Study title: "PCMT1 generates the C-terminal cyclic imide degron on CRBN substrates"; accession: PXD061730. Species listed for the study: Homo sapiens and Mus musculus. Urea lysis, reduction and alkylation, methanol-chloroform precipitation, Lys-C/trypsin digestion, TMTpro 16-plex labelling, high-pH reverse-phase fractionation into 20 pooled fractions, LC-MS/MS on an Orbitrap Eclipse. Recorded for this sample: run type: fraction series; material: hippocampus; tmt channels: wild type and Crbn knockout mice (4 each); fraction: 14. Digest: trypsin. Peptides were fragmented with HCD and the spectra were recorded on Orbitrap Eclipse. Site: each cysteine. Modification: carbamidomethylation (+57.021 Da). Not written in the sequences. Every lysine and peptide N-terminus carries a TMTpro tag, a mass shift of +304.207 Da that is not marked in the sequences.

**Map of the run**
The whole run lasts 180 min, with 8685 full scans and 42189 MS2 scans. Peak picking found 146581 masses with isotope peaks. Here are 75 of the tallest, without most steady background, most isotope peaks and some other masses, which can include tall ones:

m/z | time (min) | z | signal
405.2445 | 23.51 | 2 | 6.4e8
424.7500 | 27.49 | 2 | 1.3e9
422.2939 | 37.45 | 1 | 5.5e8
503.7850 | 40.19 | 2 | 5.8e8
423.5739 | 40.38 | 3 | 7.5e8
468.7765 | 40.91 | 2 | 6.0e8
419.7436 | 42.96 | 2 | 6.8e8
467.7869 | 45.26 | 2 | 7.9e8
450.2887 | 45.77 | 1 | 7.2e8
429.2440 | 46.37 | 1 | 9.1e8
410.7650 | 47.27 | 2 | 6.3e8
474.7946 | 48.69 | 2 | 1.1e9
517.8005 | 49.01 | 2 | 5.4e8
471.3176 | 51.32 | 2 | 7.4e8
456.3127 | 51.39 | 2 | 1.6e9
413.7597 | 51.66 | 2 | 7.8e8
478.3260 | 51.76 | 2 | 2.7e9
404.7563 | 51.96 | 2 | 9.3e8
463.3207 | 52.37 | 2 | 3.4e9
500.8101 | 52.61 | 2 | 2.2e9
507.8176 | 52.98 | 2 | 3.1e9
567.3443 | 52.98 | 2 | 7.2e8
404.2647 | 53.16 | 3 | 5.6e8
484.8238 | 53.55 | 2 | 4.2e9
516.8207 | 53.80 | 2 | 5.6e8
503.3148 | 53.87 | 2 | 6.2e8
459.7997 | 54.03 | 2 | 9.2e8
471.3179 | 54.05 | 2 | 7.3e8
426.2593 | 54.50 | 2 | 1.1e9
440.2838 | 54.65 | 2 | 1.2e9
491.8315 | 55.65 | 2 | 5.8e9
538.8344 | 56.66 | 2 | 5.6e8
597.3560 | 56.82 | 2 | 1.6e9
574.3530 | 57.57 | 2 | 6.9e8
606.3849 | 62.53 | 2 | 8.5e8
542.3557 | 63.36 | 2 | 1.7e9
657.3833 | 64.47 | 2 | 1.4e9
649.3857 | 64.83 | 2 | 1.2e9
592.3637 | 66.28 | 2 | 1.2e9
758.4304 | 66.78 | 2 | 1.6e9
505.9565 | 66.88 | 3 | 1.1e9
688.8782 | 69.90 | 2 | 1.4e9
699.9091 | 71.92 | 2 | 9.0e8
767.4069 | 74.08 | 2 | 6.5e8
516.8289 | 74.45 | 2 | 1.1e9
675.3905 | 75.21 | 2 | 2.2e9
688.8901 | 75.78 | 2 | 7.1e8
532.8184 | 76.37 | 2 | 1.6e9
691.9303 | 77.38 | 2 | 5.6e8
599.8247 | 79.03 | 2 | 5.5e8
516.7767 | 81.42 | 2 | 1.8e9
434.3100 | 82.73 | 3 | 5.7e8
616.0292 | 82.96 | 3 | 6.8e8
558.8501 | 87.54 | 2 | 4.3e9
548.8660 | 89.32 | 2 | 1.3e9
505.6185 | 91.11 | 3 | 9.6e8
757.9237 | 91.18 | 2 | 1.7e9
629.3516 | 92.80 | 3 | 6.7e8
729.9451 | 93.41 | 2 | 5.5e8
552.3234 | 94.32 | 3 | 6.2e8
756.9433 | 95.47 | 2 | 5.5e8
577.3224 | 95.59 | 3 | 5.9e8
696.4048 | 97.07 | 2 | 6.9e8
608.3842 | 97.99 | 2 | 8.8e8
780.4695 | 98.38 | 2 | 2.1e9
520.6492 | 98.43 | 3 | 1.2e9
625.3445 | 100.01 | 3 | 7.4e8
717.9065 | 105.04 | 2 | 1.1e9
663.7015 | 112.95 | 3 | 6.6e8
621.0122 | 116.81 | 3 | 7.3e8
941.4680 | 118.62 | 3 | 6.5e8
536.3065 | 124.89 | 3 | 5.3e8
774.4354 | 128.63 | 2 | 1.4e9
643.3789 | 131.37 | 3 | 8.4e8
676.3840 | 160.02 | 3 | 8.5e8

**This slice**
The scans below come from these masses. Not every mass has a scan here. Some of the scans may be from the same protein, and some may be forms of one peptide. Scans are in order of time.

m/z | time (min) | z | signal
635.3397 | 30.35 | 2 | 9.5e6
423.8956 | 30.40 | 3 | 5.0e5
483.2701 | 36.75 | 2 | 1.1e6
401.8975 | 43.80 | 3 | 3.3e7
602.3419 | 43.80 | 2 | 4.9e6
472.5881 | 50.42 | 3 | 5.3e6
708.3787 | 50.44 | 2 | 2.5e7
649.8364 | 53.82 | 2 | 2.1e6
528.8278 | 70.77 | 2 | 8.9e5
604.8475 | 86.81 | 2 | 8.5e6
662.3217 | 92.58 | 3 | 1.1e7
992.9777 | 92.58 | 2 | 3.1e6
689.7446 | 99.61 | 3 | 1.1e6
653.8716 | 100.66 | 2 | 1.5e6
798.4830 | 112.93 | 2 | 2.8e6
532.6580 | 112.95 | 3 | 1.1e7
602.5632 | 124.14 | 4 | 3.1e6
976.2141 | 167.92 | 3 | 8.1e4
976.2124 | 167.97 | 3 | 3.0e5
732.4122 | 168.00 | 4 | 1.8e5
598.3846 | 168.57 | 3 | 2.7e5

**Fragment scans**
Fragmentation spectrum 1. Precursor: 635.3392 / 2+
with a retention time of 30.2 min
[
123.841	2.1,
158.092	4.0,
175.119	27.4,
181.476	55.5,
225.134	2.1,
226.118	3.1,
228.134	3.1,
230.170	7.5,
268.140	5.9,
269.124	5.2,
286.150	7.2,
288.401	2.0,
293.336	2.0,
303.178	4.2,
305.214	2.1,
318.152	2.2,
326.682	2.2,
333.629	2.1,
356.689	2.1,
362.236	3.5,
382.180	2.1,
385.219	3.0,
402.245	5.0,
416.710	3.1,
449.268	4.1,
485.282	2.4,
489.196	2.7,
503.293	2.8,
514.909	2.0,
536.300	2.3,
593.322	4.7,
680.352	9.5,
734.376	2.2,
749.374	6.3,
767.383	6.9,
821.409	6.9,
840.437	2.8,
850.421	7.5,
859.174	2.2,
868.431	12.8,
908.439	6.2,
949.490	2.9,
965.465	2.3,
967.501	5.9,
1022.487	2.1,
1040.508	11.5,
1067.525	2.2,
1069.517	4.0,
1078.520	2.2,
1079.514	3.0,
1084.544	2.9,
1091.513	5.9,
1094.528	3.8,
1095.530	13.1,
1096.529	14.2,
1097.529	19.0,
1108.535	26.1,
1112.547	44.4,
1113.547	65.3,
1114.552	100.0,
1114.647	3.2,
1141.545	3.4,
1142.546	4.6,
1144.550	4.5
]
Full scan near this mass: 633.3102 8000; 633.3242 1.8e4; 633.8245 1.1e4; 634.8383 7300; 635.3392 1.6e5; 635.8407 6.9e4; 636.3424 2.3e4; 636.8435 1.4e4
Likeliest peptide: GSSGSSTVQR (secure, 99%)
Protein: LIM domain-containing protein 2 (Limd2, Q8BGB5)
Peak assignments: y1 = 175.119, b7 = 868.431, b5 = 680.352, b7-H2O = 850.421, y2-NH3 = 286.150, y8 = 821.409, b6 = 767.383, b6-H2O = 749.374, y9 = 908.439, b8 = 967.501, y3 = 402.245, b4 = 593.322, y2 = 303.178, b2 = 449.268, y1-NH3 = 158.092, b1 = 362.236, y3-NH3 = 385.219, b8-H2O = 949.490, y4 = 503.293, a7 = 840.437, y4-H2O = 485.282, b3 = 536.300, y7 = 734.376, b9-NH3 = 1078.520, cleaved tag = 305.214

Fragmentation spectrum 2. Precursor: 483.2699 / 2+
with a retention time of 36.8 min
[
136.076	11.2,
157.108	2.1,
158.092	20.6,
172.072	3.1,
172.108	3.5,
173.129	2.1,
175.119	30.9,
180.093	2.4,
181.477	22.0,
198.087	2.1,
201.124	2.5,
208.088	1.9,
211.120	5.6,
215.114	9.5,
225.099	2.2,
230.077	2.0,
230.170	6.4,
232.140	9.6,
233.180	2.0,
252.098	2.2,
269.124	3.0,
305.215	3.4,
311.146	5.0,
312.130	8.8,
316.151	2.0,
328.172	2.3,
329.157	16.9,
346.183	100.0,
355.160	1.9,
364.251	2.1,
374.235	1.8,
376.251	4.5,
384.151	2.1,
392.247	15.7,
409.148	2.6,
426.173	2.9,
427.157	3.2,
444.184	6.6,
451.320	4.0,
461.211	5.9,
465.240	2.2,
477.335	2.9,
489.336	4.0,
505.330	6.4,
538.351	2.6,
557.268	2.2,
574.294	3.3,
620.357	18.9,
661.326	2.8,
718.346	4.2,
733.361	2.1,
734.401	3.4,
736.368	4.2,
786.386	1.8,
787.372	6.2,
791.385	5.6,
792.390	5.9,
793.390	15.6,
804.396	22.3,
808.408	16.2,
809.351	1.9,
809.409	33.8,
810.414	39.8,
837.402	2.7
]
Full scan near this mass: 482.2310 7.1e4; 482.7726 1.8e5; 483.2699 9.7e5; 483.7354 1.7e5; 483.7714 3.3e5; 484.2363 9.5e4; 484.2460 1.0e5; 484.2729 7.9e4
Likeliest peptide: SLDGGGR (probable, 95%)
Protein: Kinesin-like protein KIF1C (KIF1C, O43896, Homo sapiens)
Peak assignments: y4 = 346.183, y1 = 175.119, y1-NH3 = 158.092, b3 = 620.357, y4-NH3 = 329.157, b1 = 392.247, y2 = 232.140, y2-NH3 = 215.114, y5-NH3 = 444.184, b2 = 505.330, y5 = 461.211, b5 = 734.401, cleaved tag = 305.215, y6 = 574.294, internal-GGG = 172.072, a2 = 477.335, y4-H2O = 328.172, y6-NH3 = 557.268, y1-H2O = 157.108, a1 = 364.251, internal-DGG = 230.077

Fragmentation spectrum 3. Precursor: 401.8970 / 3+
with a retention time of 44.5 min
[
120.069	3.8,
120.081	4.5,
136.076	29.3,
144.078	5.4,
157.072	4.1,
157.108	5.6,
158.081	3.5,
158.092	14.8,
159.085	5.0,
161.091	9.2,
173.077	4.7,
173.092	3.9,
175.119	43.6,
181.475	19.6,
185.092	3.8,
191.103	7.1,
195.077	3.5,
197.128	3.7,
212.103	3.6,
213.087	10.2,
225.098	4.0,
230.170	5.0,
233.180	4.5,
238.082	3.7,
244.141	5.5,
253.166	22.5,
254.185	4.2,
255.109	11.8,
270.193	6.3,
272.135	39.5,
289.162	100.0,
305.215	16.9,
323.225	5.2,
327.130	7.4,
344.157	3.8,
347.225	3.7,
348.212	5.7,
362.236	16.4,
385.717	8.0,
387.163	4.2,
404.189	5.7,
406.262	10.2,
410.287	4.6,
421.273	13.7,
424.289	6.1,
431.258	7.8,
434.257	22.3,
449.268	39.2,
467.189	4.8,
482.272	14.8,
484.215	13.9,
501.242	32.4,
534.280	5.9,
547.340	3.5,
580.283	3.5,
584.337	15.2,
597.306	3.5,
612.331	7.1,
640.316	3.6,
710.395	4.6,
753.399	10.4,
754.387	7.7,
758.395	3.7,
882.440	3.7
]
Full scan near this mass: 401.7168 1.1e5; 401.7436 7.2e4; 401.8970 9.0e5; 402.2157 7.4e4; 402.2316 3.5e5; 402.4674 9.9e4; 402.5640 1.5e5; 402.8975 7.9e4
Likeliest peptide: ELRPDNR (secure, 99%)
Protein: Actin-binding protein WASF3 (Wasf3, Q8VHI6)
Peak assignments: y2 = 289.162, y1 = 175.119, y2-NH3 = 272.135, y4 = 501.242, b1 = 434.257, cleaved tag = 305.215, y1-NH3 = 158.092, internal-LRPD = 482.272, y4-NH3 = 484.215, y6-NH3 = 753.399, internal-PD = 213.087, a1 = 406.262, y6++ = 385.717, internal-PDN = 327.130, internal-LR = 270.193, y3 = 404.189, y1-H2O = 157.108, y3-NH3 = 387.163, internal-PD-CO = 185.092, y5-NH3 = 640.316, b2 = 547.340

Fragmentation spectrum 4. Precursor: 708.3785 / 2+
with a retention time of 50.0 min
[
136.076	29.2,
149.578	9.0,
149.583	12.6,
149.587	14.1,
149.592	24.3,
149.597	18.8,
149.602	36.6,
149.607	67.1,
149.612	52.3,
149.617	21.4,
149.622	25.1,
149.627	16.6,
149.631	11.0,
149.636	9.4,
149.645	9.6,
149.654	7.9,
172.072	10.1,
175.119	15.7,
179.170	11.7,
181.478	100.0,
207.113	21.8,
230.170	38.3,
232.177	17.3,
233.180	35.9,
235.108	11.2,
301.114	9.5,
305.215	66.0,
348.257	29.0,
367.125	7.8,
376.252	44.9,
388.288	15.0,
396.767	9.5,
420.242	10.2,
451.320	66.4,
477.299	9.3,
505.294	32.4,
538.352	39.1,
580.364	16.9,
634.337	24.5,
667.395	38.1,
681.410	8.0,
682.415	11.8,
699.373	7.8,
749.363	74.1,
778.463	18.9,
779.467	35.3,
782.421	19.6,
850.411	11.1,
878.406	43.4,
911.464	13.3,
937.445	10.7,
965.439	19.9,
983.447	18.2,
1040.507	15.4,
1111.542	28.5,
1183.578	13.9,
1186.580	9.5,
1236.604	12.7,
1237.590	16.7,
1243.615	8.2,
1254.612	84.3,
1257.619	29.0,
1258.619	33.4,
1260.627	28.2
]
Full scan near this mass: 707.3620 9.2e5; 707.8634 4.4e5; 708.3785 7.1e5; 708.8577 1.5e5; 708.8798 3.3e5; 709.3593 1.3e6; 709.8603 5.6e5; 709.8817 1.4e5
Likeliest peptide: AEEDESK (secure, 99%)
Protein: Zinc finger and SCAN domain-containing protein 21 (Zscan21, Q07231)
Peak assignments: b4 = 749.363, y1 = 451.320, cleaved tag = 305.215, b1 = 376.252, b5 = 878.406, y2 = 538.352, y3 = 667.395, b2 = 505.294, a1 = 348.257, b3 = 634.337, b6 = 965.439, y4 = 782.421, y6 = 1040.507, y5 = 911.464, a5 = 850.411, a6 = 937.445, a2 = 477.299, precursor-H2O++ = 699.373

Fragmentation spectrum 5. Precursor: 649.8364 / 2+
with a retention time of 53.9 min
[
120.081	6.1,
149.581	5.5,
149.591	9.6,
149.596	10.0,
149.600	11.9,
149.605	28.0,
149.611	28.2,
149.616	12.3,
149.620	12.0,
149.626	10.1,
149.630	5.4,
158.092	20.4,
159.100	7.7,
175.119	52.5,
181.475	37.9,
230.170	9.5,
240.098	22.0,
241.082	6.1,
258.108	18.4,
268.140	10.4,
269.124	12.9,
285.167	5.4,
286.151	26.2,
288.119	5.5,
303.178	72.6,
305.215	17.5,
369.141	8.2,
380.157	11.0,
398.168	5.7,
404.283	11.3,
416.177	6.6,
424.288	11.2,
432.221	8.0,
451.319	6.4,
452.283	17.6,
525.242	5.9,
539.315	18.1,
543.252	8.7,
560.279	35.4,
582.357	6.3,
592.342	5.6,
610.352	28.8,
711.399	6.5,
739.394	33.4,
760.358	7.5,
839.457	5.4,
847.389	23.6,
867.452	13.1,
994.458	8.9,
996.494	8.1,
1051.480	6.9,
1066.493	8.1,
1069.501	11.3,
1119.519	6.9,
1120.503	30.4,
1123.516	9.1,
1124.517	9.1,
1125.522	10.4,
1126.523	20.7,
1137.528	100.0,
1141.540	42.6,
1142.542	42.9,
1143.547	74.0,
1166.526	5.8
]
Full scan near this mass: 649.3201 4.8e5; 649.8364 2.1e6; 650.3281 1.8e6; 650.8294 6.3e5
Likeliest peptide: FSAEQEQR (secure, 99%)
Protein: OTU domain-containing protein 7A (Otud7a, Q8R554)
Peak assignments: y2 = 303.178, y1 = 175.119, y4 = 560.279, b4 = 739.394, b3 = 610.352, y2-NH3 = 286.151, y7 = 847.389, y1-NH3 = 158.092, b2 = 539.315, b1 = 452.283, cleaved tag = 305.215, b5 = 867.452, a1 = 424.288, y4-NH3 = 543.252, b6 = 996.494, y3 = 432.221, y6 = 760.358, internal-SAEQ = 416.177, a4 = 711.399, a3 = 582.357, Imm-F = 120.081, b3-H2O = 592.342, internal-SAE = 288.119, y2-H2O = 285.167, a5 = 839.457

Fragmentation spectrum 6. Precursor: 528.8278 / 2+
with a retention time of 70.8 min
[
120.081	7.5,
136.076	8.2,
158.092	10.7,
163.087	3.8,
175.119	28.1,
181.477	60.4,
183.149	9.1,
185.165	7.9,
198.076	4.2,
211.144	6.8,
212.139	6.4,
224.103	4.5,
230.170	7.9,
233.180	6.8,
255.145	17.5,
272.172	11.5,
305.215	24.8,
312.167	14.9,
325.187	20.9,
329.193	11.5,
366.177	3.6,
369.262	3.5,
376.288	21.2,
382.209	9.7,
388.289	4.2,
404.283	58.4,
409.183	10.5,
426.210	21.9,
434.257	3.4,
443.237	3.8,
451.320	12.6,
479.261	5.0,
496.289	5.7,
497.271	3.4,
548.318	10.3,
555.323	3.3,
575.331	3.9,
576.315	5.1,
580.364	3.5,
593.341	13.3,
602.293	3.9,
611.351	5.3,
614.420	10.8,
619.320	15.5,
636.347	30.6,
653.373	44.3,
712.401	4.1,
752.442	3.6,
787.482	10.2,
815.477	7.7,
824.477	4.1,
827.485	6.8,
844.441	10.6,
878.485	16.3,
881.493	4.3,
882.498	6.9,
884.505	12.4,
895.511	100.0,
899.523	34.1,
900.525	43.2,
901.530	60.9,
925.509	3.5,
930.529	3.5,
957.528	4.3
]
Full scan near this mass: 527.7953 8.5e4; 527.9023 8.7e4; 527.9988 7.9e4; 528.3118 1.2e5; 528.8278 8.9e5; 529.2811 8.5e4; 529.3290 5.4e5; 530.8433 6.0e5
Likeliest peptide: VPLNGPR (secure, 99%)
Protein: Protein arginine N-methyltransferase 7 (Prmt7, Q922X9)
Peak assignments: b1 = 404.283, y6 = 653.373, y6-NH3 = 636.347, y1 = 175.119, cleaved tag = 305.215, y4-NH3 = 426.210, a1 = 376.288, internal-PLN = 325.187, y2-NH3 = 255.145, y3-NH3 = 312.167, y2 = 272.172, y3 = 329.193, b3 = 614.420, y1-NH3 = 158.092, internal-PLNG = 382.209, internal-PLNGP = 479.261, y4 = 443.237

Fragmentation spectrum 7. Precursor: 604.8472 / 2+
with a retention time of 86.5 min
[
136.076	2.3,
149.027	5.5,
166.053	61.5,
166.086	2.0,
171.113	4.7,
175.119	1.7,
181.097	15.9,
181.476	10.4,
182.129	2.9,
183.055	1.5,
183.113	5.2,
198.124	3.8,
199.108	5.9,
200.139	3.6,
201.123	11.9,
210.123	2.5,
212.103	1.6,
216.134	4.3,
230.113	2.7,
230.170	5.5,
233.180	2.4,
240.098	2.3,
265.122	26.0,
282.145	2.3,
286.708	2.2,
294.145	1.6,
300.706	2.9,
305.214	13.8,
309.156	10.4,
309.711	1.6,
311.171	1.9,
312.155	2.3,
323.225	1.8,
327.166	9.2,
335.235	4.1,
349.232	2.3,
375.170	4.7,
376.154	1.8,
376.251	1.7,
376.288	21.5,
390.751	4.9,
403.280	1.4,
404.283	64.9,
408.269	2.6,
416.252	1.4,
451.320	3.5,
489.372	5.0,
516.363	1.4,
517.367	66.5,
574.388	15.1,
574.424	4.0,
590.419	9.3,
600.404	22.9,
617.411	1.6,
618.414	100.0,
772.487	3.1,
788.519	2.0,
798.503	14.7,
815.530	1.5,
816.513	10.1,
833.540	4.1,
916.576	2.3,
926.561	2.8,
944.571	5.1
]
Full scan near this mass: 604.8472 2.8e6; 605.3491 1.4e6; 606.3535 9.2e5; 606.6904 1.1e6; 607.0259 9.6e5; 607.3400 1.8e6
Likeliest peptide: VLTPTQVM(+15.99) (secure, 99%)
Protein: Phosphatidylethanolamine-binding protein 1 (Pebp1, P70296)
Peak assignments: b3 = 618.414, b2 = 517.367, b1 = 404.283, y1 = 166.053, y2 = 265.122, b3-H2O = 600.404, a1 = 376.288, internal-TP-H2O = 181.097, b5-H2O = 798.503, cleaved tag = 305.214, y2-CH4SO = 201.123, internal-PTQ-H2O = 309.156, b5 = 816.513, a3 = 590.419, internal-PTQ = 327.166, internal-TP = 199.108, b6 = 944.571, a2 = 489.372, y3-H2O = 375.170, internal-TP-CO = 171.113, b6-H2O = 926.561, internal-TQ = 230.113, a6 = 916.576, a5 = 788.519, y3-NH3 = 376.154, internal-TQ-H2O = 212.103

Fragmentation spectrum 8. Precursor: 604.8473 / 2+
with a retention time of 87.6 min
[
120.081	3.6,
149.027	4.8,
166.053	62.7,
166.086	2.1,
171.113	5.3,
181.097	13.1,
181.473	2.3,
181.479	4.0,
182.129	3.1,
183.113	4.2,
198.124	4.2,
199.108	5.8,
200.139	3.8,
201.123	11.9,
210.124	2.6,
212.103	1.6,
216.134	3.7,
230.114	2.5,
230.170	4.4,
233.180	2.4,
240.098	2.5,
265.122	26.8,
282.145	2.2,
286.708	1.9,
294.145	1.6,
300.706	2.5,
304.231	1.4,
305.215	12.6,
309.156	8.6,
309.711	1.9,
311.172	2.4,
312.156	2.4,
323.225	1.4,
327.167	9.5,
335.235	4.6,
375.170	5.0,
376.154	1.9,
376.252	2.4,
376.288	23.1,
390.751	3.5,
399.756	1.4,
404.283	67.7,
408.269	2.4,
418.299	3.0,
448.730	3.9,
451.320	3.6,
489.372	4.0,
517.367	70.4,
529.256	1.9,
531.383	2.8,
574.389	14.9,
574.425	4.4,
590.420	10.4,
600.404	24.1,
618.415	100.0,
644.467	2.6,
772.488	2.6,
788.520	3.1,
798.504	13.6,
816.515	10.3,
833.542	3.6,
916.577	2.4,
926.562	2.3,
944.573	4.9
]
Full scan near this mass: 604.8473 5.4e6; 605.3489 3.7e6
Same precursor as scan 7. The peaks in common include that scan's b1, b2, b3, b5, b6, y1 and y2.
Likeliest peptide: VLTPTQVM(+15.99) (secure, 99%)
Protein: Phosphatidylethanolamine-binding protein 1 (Pebp1, P70296)
Peak assignments: b3 = 618.415, b2 = 517.367, b1 = 404.283, y1 = 166.053, y2 = 265.122, b3-H2O = 600.404, a1 = 376.288, b5-H2O = 798.504, internal-TP-H2O = 181.097, cleaved tag = 305.215, y2-CH4SO = 201.123, a3 = 590.420, b5 = 816.515, internal-PTQ = 327.167, internal-PTQ-H2O = 309.156, internal-TP = 199.108, internal-TP-CO = 171.113, y3-H2O = 375.170, b6 = 944.573, a2 = 489.372, a5 = 788.520, internal-TQ = 230.114, a6 = 916.577, b6-H2O = 926.562, y3-NH3 = 376.154, internal-TQ-H2O = 212.103

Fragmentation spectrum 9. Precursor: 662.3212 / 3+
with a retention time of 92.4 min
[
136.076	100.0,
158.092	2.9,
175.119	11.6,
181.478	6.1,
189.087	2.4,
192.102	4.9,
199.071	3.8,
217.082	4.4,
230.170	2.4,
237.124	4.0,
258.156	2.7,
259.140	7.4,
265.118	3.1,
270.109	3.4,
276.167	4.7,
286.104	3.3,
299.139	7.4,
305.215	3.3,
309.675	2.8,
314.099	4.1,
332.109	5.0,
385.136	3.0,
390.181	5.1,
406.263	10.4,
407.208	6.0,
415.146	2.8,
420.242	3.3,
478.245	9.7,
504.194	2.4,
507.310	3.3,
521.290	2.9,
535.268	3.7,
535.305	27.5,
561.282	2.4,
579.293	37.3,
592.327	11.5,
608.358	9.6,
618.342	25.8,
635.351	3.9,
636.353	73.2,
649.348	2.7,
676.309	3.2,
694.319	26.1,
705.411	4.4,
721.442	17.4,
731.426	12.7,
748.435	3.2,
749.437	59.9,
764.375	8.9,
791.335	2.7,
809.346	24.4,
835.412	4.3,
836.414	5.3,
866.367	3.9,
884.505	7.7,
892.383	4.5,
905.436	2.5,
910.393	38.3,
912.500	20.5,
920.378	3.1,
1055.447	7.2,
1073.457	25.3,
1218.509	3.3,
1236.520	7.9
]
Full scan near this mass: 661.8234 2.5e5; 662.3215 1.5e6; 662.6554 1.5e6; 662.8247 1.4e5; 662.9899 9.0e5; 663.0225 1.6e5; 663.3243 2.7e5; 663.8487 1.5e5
Likeliest peptide: TETLYYTDDTAMTR (secure, 99%)
Protein: ADP-ribosylhydrolase ARH3 (Adprs, Q8CG72)
Peak assignments: Imm-Y = 136.076, b3 = 636.353, b4 = 749.437, y8 = 910.393, y5 = 579.293, b2 = 535.305, y6 = 694.319, b3-H2O = 618.342, y9 = 1073.457, y7 = 809.346, b5 = 912.500, a4 = 721.442, b4-H2O = 731.426, y1 = 175.119, b1 = 406.263, y4 = 478.245, a3 = 608.358, y10 = 1236.520, a5 = 884.505, y2-NH3 = 259.140, y9-H2O = 1055.447, y3 = 407.208, y3-NH3 = 390.181, internal-TDD = 332.109, y2 = 276.167, y8-H2O = 892.383, internal-TD = 217.082, internal-TDD-H2O = 314.099, internal-YT-CO = 237.124, internal-TD-H2O = 199.071, a2 = 507.310, cleaved tag = 305.215, y10-H2O = 1218.509, y6-H2O = 676.309, internal-YT = 265.118, y1-NH3 = 158.092, y2-H2O = 258.156, y7-H2O = 791.335, y5-H2O = 561.282, internal-TD-CO = 189.087

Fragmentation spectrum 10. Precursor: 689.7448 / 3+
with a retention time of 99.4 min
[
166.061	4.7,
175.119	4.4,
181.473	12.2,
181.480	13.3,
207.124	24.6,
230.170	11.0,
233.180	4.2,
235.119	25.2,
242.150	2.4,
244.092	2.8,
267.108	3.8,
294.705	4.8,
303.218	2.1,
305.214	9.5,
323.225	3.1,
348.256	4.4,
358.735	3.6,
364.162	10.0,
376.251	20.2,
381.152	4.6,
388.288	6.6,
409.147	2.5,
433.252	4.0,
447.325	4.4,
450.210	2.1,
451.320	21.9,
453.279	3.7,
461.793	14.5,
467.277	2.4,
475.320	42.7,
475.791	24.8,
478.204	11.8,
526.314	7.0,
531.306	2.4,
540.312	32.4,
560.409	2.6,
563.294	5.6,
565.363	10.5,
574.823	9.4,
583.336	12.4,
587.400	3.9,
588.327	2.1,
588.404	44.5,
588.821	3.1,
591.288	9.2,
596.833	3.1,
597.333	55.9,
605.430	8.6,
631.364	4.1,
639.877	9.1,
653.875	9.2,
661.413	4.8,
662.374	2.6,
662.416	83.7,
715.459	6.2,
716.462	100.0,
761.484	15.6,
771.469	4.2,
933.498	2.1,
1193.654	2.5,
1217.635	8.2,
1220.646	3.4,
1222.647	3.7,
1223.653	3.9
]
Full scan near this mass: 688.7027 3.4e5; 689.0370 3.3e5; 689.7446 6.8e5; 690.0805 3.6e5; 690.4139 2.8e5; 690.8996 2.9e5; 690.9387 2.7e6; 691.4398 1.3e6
Likeliest peptide: AVLQPHENIVPNK (secure, 99%)
Protein: Zinc finger E-box-binding homeobox 2 (Zeb2, Q9R0G7)
Peak assignments: b4 = 716.462, y3 = 662.416, b8++ = 597.333, b3 = 588.404, b2 = 475.320, b7++ = 540.312, internal-PH = 235.119, b6++ = 475.791, internal-PH-CO = 207.124, y1 = 451.320, b1 = 376.251, y4 = 761.484, internal-PHEN = 478.204, y2 = 565.363, internal-PHE = 364.162, cleaved tag = 305.214, b9++ = 653.875, internal-PHENI = 591.288, internal-HEN = 381.152, a2 = 447.325, a1 = 348.256, internal-HE = 267.108, b8-NH3++ = 588.821, internal-EN = 244.092, a3 = 560.409, b8 = 1193.654, b6-NH3++ = 467.277, b7-H2O++ = 531.306, internal-LQ = 242.150, b8-H2O++ = 588.327

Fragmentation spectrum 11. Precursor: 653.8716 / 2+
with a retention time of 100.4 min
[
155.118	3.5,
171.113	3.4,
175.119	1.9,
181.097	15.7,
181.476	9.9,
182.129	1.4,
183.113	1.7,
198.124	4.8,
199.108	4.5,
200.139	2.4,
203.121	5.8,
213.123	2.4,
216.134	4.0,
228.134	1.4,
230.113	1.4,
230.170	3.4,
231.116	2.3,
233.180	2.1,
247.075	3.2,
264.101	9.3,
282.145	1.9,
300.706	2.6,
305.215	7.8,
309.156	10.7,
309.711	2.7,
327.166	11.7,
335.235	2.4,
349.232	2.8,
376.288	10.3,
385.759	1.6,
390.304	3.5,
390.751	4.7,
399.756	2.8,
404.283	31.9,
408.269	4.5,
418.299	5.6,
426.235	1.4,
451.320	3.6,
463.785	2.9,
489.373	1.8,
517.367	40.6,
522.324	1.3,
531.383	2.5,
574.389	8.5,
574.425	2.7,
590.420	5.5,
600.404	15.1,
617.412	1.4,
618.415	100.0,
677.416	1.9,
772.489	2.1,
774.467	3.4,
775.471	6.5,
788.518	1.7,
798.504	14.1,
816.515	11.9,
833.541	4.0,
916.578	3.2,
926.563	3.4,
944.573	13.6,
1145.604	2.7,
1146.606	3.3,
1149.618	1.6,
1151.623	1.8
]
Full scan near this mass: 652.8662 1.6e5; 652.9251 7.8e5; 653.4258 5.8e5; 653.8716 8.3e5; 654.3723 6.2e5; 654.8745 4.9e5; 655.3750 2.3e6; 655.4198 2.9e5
Compared with scan 8, the neutral mass is about 98.05 Da heavier. Recurring here: that scan's b1, b2, b3, b5 and b6. Shifted by that mass: that scan's y1 to 264.101 (y2 here).
Likeliest peptide: VLTPTQVMN (secure, 99%)
Protein: Phosphatidylethanolamine-binding protein 1 (Pebp1, P70296)
Peak assignments: b3 = 618.415, b2 = 517.367, b1 = 404.283, internal-TP-H2O = 181.097, b3-H2O = 600.404, b5-H2O = 798.504, b6 = 944.573, b5 = 816.515, internal-PTQ = 327.166, internal-PTQ-H2O = 309.156, a1 = 376.288, y2 = 264.101, cleaved tag = 305.215, internal-VM-CO = 203.121, a3 = 590.420, internal-TP = 199.108, internal-TP-CO = 171.113, b6-H2O = 926.563, a6 = 916.578, y2-NH3 = 247.075, internal-QV-CO = 200.139, internal-VM = 231.116, a2 = 489.373, a5 = 788.518, internal-QV = 228.134, internal-PTQV = 426.235, internal-TQ = 230.113

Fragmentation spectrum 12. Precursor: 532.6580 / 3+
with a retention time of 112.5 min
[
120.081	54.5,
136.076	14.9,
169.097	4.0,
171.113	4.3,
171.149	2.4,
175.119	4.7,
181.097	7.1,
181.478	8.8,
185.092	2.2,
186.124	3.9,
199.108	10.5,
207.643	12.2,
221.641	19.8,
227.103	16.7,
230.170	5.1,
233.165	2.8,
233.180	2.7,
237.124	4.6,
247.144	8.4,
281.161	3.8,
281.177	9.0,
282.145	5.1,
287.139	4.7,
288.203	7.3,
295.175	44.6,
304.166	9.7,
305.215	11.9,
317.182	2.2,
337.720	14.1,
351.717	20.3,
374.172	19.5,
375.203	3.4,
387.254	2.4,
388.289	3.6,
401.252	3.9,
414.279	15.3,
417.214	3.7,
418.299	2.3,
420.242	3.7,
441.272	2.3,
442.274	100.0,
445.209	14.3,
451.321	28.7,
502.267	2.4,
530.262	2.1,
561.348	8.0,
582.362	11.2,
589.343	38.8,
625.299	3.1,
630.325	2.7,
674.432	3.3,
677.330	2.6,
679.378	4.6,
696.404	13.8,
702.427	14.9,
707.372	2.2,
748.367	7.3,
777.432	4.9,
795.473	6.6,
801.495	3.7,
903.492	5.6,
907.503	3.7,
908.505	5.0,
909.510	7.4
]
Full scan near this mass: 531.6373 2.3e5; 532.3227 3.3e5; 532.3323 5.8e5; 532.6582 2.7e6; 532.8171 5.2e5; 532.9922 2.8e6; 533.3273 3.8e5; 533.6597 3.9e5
Likeliest peptide: HFLVVNMK (secure, 99%)
Protein: Phosphatidylethanolamine-binding protein 1 (Pebp1, P70296) (or a close relative)
Peak assignments: b1 = 442.274, Imm-F = 120.081, b2++ = 295.175, b2 = 589.343, y1 = 451.321, b3++ = 351.717, b1++ = 221.641, a1 = 414.279, b3 = 702.427, y3 = 696.404, cleaved tag = 305.215, y2 = 582.362, a2 = 561.348, y4 = 795.473, y3-NH3 = 679.378, b4++ = 401.252, b4 = 801.495, a3 = 674.432

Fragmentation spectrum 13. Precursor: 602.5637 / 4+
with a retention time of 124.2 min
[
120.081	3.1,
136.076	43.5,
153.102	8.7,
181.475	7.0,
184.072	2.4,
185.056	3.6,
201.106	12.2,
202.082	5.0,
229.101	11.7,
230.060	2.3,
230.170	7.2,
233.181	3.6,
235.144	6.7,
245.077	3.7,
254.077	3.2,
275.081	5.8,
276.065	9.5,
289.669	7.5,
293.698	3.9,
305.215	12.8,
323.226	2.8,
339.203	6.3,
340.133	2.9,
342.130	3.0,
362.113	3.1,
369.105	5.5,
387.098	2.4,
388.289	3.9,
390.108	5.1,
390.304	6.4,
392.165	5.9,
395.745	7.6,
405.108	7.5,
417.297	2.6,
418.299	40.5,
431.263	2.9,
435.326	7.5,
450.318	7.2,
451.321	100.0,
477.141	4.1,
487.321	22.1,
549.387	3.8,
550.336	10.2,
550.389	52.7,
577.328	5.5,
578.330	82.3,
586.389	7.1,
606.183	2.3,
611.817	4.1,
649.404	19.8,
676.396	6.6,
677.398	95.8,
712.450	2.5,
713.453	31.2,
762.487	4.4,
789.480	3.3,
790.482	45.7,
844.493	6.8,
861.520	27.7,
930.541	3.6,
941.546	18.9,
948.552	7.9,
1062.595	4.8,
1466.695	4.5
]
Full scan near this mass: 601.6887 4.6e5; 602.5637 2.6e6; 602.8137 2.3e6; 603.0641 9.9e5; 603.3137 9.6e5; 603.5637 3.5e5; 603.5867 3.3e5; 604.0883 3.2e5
Likeliest peptide: LCVLASNCDEPMYVK (secure, 99%)
Protein: Small ribosomal subunit protein eS12 (Rps12, P63323)
Peak assignments: y1 = 451.321, b3 = 677.398, b2 = 578.330, y2 = 550.389, b4 = 790.482, Imm-Y = 136.076, b1 = 418.299, y3 = 713.453, b5 = 861.520, a3 = 649.404, y5 = 941.546, cleaved tag = 305.215, internal-PM-CO = 201.106, internal-PM = 229.101, a2 = 550.336, internal-CD = 276.065, b6 = 948.552, internal-CDE = 405.108, y4 = 844.493, a1 = 390.304, internal-PMY = 392.165, internal-NC = 275.081, internal-NCD = 390.108, internal-SN = 202.082, b7 = 1062.595, b10 = 1466.695, a4 = 762.487, internal-SNCD = 477.141, internal-DE = 245.077, b6-H2O = 930.541, internal-SNC = 362.113, internal-DEP = 342.130, internal-SN-H2O = 184.072, internal-CDE-H2O = 387.098

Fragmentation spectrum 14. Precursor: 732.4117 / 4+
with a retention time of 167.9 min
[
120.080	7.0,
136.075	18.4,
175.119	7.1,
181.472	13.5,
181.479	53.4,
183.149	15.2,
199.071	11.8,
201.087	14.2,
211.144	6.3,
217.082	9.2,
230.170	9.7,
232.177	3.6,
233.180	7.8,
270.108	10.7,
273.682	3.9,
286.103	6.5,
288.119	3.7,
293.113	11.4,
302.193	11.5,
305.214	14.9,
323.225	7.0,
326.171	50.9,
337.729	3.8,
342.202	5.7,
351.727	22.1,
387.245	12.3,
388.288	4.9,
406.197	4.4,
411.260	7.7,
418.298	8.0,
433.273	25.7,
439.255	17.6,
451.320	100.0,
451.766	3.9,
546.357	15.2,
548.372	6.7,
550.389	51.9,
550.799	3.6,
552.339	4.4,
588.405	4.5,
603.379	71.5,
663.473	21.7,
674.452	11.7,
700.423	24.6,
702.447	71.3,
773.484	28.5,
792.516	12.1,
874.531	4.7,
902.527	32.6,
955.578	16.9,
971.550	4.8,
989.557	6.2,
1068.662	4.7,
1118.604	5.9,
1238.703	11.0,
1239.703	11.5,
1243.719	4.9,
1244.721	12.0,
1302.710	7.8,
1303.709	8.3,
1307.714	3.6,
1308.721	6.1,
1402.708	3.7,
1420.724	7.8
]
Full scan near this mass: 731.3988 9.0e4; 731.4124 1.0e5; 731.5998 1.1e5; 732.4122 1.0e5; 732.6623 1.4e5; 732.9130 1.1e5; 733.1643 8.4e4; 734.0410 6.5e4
Likeliest peptide: QLGVAESESSGAPIDLLYELVK (secure, 99%)
Protein: Protein Wiz (Wiz, O88286)
Peak assignments: y1 = 451.320, b3 = 603.379, b4 = 702.447, y2 = 550.389, internal-PID = 326.171, b6 = 902.527, b5 = 773.484, b1 = 433.273, y3 = 663.473, Imm-Y = 136.075, internal-PIDL = 439.255, y5 = 955.578, b2 = 546.357, internal-PI-CO = 183.149, cleaved tag = 305.214, internal-AE = 201.087, y4 = 792.516, internal-ES-H2O = 199.071, a4 = 674.452, internal-YE = 293.113, internal-AES-H2O = 270.108, internal-ES = 217.082, b12 = 1420.724, internal-PI = 211.144, b7 = 989.557, b8 = 1118.604, internal-IDL = 342.202, b7-H2O = 971.550, y6 = 1068.662, a6 = 874.531, internal-PIDLL = 552.339, internal-LYE = 406.197, internal-AES = 288.119, b12-H2O = 1402.708

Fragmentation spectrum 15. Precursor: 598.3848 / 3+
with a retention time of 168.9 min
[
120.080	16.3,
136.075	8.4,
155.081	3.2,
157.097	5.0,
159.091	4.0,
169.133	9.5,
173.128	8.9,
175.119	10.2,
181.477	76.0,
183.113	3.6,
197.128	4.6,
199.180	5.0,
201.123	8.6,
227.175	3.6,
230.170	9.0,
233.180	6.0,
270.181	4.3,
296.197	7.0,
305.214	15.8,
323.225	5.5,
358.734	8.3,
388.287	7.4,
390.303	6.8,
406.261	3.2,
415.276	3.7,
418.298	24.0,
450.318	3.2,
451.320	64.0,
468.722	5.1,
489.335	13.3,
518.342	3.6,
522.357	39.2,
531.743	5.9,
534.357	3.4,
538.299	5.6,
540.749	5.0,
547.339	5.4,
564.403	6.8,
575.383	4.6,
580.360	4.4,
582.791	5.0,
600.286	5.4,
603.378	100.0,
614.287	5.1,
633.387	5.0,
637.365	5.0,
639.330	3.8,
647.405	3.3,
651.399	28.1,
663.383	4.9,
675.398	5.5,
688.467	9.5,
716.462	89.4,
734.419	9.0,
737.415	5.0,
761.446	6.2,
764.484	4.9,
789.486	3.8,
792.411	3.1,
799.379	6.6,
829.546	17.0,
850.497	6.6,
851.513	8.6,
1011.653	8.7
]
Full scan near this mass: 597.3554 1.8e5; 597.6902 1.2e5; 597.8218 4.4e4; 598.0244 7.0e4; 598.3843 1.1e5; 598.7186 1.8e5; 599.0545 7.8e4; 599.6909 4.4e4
Likeliest peptide: LANLILSLEAK (secure, 99%)
Protein: OTU domain-containing protein 7A (Otud7a, Q8R554)
Peak assignments: b3 = 603.378, b4 = 716.462, y1 = 451.320, y2 = 522.357, y3 = 651.399, b1 = 418.298, b5 = 829.546, cleaved tag = 305.214, b2 = 489.335, a4 = 688.467, internal-LS-CO = 173.128, b7-H2O = 1011.653, internal-LS = 201.123, y5 = 851.513, a1 = 390.303, y3-H2O = 633.387, internal-LI-CO = 199.180, y4 = 764.484, a3 = 575.383, internal-LI = 227.175, internal-LS-H2O = 183.113

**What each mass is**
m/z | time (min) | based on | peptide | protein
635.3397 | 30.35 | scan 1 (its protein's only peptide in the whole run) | GSSGSSTVQR | Limd2 (rests on one peptide)
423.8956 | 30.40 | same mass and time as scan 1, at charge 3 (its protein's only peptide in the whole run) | GSSGSSTVQR | Limd2 (rests on one peptide)
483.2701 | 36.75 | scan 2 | SLDGGGR | KIF1C
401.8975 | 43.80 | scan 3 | ELRPDNR | Wasf3
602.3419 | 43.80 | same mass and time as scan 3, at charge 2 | ELRPDNR | Wasf3
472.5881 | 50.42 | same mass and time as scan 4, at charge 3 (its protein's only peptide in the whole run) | AEEDESK | Zscan21 (rests on one peptide)
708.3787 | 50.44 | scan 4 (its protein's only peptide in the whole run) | AEEDESK | Zscan21 (rests on one peptide)
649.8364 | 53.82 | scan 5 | FSAEQEQR | Otud7a
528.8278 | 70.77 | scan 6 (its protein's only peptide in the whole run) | VPLNGPR | Prmt7 (rests on one peptide)
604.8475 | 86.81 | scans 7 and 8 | VLTPTQVM(+15.99) | Pebp1
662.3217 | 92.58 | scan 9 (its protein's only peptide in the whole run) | TETLYYTDDTAMTR | Adprs (rests on one peptide)
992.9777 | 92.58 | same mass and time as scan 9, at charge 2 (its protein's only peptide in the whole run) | TETLYYTDDTAMTR | Adprs (rests on one peptide)
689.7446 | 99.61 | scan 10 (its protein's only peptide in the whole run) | AVLQPHENIVPNK | Zeb2 (rests on one peptide)
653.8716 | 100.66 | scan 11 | VLTPTQVMN | Pebp1
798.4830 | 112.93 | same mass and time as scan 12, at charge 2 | HFLVVNMK | Pebp1 (or a close relative)
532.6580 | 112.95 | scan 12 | HFLVVNMK | Pebp1 (or a close relative)
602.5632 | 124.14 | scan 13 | LCVLASNCDEPMYVK | Rps12
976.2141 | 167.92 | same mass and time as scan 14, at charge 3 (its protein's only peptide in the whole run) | QLGVAESESSGAPIDLLYELVK | Wiz (rests on one peptide)
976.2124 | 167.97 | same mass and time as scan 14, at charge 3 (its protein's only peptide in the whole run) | QLGVAESESSGAPIDLLYELVK | Wiz (rests on one peptide)
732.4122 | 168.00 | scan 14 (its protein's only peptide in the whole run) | QLGVAESESSGAPIDLLYELVK | Wiz (rests on one peptide)
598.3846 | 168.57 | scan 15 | LANLILSLEAK | Otud7a

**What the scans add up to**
- Scans 5 and 15: 2 peptides of OTU domain-containing protein 7A (Otud7a, Q8R554). These scans cover residues 423-433 and 668-675 of its 926 residues.
- Scans 7, 8, 11 and 12: 3 peptides of Phosphatidylethanolamine-binding protein 1 (Pebp1, P70296). These scans cover residues 40-48 and 86-93 of its 187 residues. 1 of the peptides could also come from a close relative.